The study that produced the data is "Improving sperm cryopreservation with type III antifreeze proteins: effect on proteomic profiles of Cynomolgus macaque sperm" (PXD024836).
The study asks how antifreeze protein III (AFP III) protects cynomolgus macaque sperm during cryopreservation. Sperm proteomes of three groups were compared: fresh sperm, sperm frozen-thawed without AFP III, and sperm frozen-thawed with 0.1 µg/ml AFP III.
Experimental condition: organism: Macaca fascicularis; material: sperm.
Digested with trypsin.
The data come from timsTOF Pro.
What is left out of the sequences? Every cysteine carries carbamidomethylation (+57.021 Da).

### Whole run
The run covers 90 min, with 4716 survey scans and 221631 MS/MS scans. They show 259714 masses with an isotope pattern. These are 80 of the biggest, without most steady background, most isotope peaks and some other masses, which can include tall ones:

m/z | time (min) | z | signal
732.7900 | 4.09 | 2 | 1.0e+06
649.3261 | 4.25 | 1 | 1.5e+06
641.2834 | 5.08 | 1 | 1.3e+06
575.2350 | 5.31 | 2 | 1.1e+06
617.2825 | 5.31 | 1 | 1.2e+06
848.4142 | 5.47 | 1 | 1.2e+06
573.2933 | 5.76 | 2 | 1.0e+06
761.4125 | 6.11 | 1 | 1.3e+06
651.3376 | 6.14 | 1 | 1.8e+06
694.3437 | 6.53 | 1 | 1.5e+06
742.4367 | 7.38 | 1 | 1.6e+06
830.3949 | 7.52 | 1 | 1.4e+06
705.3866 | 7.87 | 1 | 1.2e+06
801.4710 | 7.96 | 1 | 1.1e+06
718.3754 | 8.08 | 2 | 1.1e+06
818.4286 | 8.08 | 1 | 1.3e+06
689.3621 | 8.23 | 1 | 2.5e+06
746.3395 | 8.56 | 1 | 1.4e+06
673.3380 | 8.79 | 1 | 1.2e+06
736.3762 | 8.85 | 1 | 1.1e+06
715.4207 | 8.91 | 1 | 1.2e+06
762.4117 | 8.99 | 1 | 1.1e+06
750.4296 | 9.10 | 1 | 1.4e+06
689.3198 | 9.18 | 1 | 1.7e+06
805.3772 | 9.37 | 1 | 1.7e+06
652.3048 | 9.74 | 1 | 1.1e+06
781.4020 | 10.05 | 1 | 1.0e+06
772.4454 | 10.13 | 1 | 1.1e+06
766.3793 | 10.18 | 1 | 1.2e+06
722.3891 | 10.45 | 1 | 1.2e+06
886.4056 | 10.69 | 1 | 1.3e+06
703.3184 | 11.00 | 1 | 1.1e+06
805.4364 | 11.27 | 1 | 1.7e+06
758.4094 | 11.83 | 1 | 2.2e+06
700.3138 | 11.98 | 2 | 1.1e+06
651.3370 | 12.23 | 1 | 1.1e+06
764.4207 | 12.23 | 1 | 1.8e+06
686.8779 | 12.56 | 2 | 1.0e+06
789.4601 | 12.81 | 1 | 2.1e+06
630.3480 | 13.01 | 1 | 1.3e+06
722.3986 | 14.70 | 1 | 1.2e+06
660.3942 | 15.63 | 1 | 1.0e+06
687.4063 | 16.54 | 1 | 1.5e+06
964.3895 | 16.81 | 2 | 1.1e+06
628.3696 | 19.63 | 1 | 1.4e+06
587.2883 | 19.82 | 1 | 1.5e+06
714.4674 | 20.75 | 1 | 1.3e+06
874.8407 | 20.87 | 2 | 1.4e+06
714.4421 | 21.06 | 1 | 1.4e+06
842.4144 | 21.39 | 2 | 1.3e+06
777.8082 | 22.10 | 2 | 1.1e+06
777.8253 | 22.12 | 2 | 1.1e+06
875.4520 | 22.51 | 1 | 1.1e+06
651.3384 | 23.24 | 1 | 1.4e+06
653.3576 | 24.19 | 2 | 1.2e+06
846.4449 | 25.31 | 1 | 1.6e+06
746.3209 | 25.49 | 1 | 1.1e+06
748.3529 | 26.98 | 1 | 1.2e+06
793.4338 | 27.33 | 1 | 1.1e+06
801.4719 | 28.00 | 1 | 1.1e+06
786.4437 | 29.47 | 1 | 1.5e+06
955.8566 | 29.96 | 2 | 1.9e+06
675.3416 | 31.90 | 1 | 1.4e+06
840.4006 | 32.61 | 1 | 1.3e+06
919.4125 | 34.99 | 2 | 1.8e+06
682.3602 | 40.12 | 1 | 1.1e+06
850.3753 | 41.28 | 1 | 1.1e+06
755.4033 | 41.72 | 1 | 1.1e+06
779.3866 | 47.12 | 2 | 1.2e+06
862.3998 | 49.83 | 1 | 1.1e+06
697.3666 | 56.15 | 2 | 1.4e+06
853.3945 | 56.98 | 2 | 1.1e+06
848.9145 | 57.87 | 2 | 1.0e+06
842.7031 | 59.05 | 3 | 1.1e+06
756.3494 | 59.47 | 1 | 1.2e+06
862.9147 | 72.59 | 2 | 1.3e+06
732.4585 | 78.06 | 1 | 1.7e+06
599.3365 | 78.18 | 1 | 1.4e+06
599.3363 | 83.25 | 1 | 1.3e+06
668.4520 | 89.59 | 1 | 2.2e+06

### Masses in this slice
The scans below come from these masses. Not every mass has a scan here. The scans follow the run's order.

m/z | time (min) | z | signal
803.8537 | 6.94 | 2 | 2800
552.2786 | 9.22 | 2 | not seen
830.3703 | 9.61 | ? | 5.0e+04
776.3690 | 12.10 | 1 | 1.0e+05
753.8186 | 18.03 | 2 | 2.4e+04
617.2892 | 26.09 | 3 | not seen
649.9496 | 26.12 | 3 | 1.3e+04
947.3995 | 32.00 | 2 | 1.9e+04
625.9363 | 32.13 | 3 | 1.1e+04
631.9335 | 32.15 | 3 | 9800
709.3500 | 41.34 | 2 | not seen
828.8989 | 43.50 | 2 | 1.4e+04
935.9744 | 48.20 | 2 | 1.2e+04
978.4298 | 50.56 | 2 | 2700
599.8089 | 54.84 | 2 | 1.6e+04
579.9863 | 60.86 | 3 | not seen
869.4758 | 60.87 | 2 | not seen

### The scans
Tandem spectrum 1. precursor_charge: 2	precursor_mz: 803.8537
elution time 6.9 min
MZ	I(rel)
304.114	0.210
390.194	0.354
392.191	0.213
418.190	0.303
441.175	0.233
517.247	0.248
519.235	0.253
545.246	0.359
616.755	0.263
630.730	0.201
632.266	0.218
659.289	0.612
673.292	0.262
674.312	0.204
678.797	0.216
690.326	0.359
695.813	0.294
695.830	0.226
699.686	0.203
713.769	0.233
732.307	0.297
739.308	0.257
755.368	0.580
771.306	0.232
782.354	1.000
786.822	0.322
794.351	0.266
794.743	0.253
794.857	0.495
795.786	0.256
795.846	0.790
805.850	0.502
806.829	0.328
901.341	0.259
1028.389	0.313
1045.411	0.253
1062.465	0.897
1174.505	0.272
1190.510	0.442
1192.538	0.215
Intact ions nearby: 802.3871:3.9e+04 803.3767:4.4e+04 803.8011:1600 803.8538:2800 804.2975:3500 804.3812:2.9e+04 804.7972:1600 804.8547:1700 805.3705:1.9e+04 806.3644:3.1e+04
Interpreted peaks:
304.114	b3
390.194	y3
519.235	y4
545.246	b5
659.289	b6
690.326	y5
695.830	y11^2
771.306	b7-NH3
794.857	precursor-H2O^2
1045.411	y8-NH3
1062.465	y8
1190.510	y9
Peptide: TDSLQNEEK[Carbamyl]EENK (prob. 90%)

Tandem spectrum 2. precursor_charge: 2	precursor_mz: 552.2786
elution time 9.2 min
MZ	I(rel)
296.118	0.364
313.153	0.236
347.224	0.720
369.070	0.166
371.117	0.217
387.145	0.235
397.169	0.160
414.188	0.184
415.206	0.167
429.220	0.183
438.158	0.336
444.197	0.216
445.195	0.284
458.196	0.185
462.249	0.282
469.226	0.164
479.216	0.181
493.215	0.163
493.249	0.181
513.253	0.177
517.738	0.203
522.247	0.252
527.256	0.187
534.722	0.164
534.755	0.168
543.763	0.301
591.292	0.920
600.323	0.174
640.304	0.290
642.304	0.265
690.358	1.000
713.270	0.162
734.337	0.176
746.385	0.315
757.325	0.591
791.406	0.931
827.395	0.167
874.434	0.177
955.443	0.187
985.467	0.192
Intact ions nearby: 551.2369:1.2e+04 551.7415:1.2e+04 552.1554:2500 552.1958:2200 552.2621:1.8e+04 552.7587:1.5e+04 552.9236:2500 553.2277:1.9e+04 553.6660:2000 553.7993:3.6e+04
Interpreted peaks:
296.118	b3-NH3
313.153	b3
347.224	y3
397.169	b4-NH3
414.188	b4
462.249	y4
493.249	y9-NH3^2
513.253	b5
543.763	precursor-NH3^2
591.292	y5
642.304	b6
690.358	y6
757.325	b7
791.406	y7
874.434	y8
985.467	y9-NH3
Peptide: TQT[Dehydrated]TVEDLSK (prob. 80%); or T[Dehydrated]QTTVEDLSK (prob. 5%)
Positional isomers that this scan does not fully resolve.

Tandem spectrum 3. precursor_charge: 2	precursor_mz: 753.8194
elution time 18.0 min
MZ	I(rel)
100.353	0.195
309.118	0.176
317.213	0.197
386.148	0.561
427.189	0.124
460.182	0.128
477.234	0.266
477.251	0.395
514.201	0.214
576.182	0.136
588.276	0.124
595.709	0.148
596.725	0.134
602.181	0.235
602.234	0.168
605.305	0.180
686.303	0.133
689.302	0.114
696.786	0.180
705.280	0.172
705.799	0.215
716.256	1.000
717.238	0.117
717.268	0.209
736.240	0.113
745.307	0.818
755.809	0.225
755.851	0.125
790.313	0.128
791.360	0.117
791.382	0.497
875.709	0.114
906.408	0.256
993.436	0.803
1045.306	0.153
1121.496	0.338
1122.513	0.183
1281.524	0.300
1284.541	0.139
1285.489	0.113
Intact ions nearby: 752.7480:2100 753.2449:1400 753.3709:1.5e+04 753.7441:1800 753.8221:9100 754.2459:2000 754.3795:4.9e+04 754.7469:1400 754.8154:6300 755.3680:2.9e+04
Interpreted peaks:
317.213	y3
386.148	b3
477.251	y4
514.201	b4
588.276	y5-NH3
605.305	y5
696.786	y11-NH3^2
716.256	b6
745.307	precursor-NH3^2
791.382	y6
906.408	y7
993.436	y8
1121.496	y9
1281.524	y10
1285.489	b10-H2O
Peptide: PQCQSDWQCLGK (prob. 99%)

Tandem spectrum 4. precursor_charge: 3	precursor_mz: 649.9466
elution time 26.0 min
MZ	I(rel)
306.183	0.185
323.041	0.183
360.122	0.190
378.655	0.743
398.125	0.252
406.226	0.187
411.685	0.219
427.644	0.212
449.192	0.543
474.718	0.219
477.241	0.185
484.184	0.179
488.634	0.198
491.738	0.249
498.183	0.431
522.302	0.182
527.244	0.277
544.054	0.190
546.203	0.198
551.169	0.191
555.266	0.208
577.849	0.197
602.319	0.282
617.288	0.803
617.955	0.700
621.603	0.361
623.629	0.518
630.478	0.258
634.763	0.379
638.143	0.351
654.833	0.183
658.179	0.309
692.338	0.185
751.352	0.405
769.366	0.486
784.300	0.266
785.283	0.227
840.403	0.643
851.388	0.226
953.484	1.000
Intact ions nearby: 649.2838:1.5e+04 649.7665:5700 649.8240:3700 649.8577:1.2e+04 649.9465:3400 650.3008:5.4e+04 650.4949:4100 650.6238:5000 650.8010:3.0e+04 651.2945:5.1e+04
Interpreted peaks:
406.226	y4
449.192	b8-H3PO4^2
477.241	y9^2
498.183	b8^2
546.203	b9-NH3^2
602.319	y11^2
617.288	precursor-H3PO4^3
658.179	b5
751.352	y7-H2O
769.366	y7
784.300	b7-H3PO4
840.403	y8
953.484	y9
Peptide: S[Phospho]CKSDSHLLASFETGTK (prob. 55%); or SCKS[Phospho]DSHLLASFETGTK (prob. 25%); or SCKSDS[Phospho]HLLASFETGTK (prob. 10%)
Positional isomers that this scan does not fully resolve.

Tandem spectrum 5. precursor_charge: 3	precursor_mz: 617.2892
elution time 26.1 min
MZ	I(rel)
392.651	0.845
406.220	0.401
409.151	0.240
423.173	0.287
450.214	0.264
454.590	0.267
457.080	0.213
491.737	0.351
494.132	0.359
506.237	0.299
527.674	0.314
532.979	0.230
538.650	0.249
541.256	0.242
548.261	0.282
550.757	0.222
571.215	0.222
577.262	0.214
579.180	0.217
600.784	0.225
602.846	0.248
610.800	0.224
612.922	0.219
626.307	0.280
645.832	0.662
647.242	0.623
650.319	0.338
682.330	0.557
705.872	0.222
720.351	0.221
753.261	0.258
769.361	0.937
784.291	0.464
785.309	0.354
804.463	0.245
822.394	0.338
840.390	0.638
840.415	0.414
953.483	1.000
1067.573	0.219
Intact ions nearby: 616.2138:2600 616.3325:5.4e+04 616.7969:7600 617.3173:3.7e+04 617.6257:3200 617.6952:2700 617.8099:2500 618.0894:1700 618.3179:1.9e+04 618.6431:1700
Interpreted peaks:
392.651	b7^2
406.220	y4
541.256	b10^2
645.832	y12^2
647.242	b6
682.330	y6
769.361	y7
784.291	b7
822.394	y8-H2O
840.415	y8
953.483	y9
Peptide: SCKS[Dehydrated]DSHLLASFETGTK (prob. 10%); or S[Dehydrated]CKSDSHLLASFETGTK (prob. 10%); or SCKSD[Dehydrated]SHLLASFETGTK (prob. 10%)
Positional isomers that this scan does not fully resolve.

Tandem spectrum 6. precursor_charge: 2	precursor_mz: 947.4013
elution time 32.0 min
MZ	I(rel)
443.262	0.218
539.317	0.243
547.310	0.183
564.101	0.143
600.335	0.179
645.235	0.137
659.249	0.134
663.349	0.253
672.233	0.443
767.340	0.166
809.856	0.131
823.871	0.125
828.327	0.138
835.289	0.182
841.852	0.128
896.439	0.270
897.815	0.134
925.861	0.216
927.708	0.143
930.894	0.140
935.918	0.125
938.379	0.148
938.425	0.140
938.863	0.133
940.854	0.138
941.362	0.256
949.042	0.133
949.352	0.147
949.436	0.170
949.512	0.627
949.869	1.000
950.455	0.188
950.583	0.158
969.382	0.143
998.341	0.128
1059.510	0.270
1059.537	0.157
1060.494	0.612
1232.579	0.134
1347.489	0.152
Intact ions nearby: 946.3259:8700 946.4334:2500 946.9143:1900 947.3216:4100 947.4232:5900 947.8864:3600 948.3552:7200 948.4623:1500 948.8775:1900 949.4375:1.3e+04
Interpreted peaks:
547.310	y5
672.233	b6
823.871	y14^2
835.289	b7
896.439	y8
938.379	precursor-H2O^2
998.341	b8
1059.510	y9
1347.489	b11
Peptide: SCATDHYYFSDLTTGR (prob. 90%)

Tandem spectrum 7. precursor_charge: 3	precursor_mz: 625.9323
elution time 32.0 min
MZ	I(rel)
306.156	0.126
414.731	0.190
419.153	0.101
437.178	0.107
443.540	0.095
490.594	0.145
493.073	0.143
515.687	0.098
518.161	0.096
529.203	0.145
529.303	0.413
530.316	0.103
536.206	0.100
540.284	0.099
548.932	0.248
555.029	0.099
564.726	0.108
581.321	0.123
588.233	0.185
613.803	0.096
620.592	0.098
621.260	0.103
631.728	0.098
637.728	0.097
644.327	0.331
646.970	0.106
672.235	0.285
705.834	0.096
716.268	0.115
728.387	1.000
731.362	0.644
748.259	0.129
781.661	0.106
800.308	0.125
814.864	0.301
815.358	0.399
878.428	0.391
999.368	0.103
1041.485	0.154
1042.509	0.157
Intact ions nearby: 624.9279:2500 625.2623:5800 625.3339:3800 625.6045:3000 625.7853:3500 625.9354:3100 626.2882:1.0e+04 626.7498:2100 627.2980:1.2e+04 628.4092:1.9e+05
Interpreted peaks:
529.303	y5
644.327	y6
672.235	b6
731.362	y7
814.864	y14^2
815.358	y14^2 13C
878.428	y8
1041.485	y9
Peptide: SCATDHYYFSDLTT[Dehydrated]GR (prob. 20%); or SCATDHYYFSDLT[Dehydrated]TGR (prob. 15%)
Positional isomers that this scan does not fully resolve.

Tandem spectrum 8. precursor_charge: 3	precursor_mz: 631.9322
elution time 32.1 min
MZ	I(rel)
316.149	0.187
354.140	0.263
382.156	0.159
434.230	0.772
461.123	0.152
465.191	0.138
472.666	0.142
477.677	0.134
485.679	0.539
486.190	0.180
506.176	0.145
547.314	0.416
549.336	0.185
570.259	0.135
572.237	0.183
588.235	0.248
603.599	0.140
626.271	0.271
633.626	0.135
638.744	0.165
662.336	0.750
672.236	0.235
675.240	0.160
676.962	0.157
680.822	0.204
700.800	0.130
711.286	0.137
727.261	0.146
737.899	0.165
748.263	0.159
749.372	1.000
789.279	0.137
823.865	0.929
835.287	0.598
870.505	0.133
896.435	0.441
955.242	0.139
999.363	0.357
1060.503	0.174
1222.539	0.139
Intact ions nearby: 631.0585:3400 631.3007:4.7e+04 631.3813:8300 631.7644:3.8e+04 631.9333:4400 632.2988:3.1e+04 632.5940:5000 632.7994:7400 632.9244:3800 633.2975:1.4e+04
The same neutral mass as scan 6, in a different charge state and at about the same time. Recurring here: scan 6's b6, b7, y5, y8 and y14^2.
Interpreted peaks:
316.149	int. SDL
434.230	y4
547.314	y5
662.336	y6
672.236	b6
749.372	y7
823.865	y14^2
835.287	b7
896.435	y8
Peptide: SCATDHYYFSDLTTGR (prob. 90%)

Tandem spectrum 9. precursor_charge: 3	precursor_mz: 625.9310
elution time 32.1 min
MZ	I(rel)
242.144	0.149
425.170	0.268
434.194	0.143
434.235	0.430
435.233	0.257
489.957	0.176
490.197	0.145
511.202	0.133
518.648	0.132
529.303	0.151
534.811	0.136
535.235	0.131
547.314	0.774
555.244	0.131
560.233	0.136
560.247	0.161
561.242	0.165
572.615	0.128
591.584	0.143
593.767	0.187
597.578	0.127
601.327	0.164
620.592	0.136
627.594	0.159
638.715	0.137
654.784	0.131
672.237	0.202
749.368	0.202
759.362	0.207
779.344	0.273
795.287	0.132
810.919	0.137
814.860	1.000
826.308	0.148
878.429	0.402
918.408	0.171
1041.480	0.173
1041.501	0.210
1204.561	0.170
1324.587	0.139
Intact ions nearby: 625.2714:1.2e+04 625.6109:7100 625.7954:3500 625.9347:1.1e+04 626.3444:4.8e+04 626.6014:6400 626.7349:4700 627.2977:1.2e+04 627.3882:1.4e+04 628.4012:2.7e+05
Interpreted peaks:
434.235	y4
529.303	y5-H2O
547.314	y5
593.767	y10-H2O^2
672.237	b6
779.344	y13^2
814.860	y14^2
878.429	y8
1041.501	y9
1204.561	y10
1324.587	y11-NH3
Peptide: SCATDHYYFS[Dehydrated]DLTTGR (prob. 15%); or SCATDHYYFSD[Dehydrated]LTTGR (prob. 15%)
Positional isomers that this scan does not fully resolve.

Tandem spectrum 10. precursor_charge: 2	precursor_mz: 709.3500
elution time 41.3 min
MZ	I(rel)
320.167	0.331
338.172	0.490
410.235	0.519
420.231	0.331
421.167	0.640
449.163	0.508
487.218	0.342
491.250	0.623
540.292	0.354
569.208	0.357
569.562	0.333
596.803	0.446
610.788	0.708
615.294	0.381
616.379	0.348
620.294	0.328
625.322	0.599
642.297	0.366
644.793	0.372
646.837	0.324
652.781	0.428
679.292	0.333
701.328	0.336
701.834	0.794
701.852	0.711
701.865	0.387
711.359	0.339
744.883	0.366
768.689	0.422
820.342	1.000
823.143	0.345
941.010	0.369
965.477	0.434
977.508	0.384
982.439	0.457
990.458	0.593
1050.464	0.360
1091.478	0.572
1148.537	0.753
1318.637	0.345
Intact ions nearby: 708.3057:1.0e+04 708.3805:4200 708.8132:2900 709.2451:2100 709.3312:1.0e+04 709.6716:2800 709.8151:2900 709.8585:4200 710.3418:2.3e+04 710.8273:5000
Interpreted peaks:
410.235	b5-H2O
487.218	y8-NH3^2
615.294	y11-H2O^2
990.458	y8
1148.537	y10
1318.637	y12
Peptide: VAVGTAVDYGYFR (prob. 65%)

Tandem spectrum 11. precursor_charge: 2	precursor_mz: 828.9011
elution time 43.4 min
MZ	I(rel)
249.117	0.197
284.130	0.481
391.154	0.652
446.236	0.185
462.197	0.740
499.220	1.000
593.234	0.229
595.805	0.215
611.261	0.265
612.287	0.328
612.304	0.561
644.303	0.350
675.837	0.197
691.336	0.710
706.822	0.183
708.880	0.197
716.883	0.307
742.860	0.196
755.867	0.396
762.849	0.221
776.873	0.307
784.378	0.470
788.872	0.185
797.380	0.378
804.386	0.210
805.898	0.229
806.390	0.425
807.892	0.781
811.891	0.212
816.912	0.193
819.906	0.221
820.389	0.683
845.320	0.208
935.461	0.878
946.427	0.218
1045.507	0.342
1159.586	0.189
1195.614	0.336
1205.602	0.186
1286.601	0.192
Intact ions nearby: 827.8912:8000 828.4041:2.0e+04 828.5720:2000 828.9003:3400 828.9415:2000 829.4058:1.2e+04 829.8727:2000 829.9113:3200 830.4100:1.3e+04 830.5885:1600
Interpreted peaks:
249.117	a2
284.130	y2
391.154	b3
446.236	int. NAFL
462.197	b4
499.220	y4
612.304	y5
755.867	b13^2
819.906	precursor-H2O^2
820.389	precursor-NH3^2
935.461	y8
946.427	b8
1045.507	b9
1195.614	y10
Peptide: FENAFLSHVISQHQ (prob. 99%)

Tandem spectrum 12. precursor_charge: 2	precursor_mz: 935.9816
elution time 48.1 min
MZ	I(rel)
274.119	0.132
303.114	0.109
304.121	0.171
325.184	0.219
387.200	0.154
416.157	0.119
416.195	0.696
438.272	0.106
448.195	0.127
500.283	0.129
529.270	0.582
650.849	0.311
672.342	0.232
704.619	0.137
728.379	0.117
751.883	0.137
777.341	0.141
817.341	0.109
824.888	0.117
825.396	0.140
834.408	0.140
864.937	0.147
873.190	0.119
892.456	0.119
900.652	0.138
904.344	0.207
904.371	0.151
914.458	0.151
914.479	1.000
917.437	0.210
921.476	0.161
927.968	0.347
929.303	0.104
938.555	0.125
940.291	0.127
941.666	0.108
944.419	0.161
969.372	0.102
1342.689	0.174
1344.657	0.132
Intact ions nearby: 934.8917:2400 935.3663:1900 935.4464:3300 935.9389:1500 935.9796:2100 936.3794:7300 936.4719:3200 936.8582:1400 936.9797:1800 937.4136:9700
Interpreted peaks:
387.200	int. CLL
416.195	b4
448.195	y4
529.270	b5
728.379	y12^2
825.396	b14-H2O^2
834.408	b14^2
864.937	y14^2
944.419	y8-NH3
1342.689	y11
Peptide: AACLLPK[Carbamyl]LDELRDEGK (prob. 15%); or AACLLPKLDELRDEGK[Carbamyl] (prob. 15%)
Positional isomers that this scan does not fully resolve.

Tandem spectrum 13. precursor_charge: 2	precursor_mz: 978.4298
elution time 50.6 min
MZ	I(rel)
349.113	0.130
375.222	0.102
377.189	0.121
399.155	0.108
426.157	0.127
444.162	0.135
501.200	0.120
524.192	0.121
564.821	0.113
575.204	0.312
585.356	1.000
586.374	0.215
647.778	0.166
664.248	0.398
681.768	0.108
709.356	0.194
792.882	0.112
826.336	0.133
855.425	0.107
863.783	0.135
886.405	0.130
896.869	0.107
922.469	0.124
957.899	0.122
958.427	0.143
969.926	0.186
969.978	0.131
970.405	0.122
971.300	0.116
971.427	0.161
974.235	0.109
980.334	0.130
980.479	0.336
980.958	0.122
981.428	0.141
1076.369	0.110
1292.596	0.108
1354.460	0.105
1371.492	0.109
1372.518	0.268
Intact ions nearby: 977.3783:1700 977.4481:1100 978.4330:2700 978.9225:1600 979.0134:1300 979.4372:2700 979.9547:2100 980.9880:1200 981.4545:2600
Interpreted peaks:
375.222	y3
426.157	b5-H2O
444.162	b5
501.200	b6
585.356	y5
664.248	b7
969.926	precursor-NH3^2
1292.596	y11
1354.460	b13-NH3
1371.492	b13
Peptide: AAN[Deamidated]DAGYFNDEMAPIEVK (prob. 50%)

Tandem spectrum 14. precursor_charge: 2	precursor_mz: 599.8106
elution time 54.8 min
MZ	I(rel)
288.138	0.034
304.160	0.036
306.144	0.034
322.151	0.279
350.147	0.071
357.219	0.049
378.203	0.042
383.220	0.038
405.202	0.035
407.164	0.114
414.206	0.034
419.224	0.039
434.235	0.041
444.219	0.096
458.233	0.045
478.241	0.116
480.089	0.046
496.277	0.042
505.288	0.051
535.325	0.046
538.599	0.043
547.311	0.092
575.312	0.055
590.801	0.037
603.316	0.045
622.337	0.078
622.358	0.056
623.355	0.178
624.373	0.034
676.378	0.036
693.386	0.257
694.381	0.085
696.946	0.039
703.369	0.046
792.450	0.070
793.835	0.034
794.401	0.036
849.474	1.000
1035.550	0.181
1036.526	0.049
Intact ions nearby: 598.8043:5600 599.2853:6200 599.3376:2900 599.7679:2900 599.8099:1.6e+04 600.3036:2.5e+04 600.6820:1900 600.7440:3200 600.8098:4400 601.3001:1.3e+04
Interpreted peaks:
306.144	int. ASF
322.151	a2
350.147	b2
407.164	b3
414.206	int. WGVA
419.224	int. ASFL
535.325	y4
590.801	precursor-H2O^2
622.358	y5
693.386	y6
792.450	y7
849.474	y8
1035.550	y9
Peptide: YWGVASFLQK (prob. 99%)

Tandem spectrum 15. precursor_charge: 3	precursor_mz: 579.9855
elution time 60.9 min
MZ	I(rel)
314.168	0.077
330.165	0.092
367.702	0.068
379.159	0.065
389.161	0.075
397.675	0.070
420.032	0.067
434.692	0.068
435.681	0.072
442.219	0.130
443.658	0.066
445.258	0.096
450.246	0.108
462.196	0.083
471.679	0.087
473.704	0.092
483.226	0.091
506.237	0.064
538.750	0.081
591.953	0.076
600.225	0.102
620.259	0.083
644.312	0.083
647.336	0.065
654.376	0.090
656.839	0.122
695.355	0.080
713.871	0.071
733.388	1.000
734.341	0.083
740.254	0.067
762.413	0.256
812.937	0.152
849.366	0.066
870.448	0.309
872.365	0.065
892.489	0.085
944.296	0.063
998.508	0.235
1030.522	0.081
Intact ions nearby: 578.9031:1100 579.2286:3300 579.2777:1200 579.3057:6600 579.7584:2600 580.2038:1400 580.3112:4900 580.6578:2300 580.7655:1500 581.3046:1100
Interpreted peaks:
314.168	int. LEA
647.336	y11-H2O^2
733.388	y6
762.413	y13^2
812.937	y14^2
870.448	y7
998.508	y8
Peptide: ITVLEALQHPFQVSR (prob. 90%)

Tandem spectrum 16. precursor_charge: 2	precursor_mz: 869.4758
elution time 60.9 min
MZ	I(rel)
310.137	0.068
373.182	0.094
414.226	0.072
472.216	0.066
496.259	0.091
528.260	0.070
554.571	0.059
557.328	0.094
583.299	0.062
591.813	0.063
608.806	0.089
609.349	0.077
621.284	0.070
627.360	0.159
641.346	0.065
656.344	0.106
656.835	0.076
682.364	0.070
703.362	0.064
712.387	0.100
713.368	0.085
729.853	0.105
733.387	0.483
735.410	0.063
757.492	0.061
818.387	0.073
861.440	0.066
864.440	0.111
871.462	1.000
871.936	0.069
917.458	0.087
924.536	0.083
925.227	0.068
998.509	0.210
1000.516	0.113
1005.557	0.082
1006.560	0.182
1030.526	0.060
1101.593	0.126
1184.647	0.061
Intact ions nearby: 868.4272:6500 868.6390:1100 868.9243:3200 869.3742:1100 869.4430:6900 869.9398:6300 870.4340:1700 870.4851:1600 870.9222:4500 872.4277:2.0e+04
Interpreted peaks:
373.182	int. PFQ
583.299	y10-NH3^2
591.813	y10^2
609.349	b6-H2O
627.360	b6
733.387	y6
998.509	y8
1005.557	b9
Peptide: ITVLEALQHPFQVSR (prob. 90%)

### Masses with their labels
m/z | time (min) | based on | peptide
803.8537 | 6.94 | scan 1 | TDSLQNEEK[Carbamyl]EENK
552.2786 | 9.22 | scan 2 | TQT[Dehydrated]TVEDLSK (site uncertain)
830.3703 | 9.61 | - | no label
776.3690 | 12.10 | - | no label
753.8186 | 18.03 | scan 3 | PQCQSDWQCLGK
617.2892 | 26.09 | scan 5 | SCKS[Dehydrated]DSHLLASFETGTK (only a guess)
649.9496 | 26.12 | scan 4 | S[Phospho]CKSDSHLLASFETGTK (site uncertain)
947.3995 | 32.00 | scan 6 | SCATDHYYFSDLTTGR
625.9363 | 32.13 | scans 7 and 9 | SCATDHYYFSDLTT[Dehydrated]GR (only a guess)
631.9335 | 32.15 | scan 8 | SCATDHYYFSDLTTGR
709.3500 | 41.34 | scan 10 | VAVGTAVDYGYFR (uncertain)
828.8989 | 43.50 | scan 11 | FENAFLSHVISQHQ
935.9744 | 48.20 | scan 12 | AACLLPK[Carbamyl]LDELRDEGK (only a guess)
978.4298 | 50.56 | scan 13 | AAN[Deamidated]DAGYFNDEMAPIEVK (uncertain)
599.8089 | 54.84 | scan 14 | YWGVASFLQK
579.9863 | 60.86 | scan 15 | ITVLEALQHPFQVSR
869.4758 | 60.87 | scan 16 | ITVLEALQHPFQVSR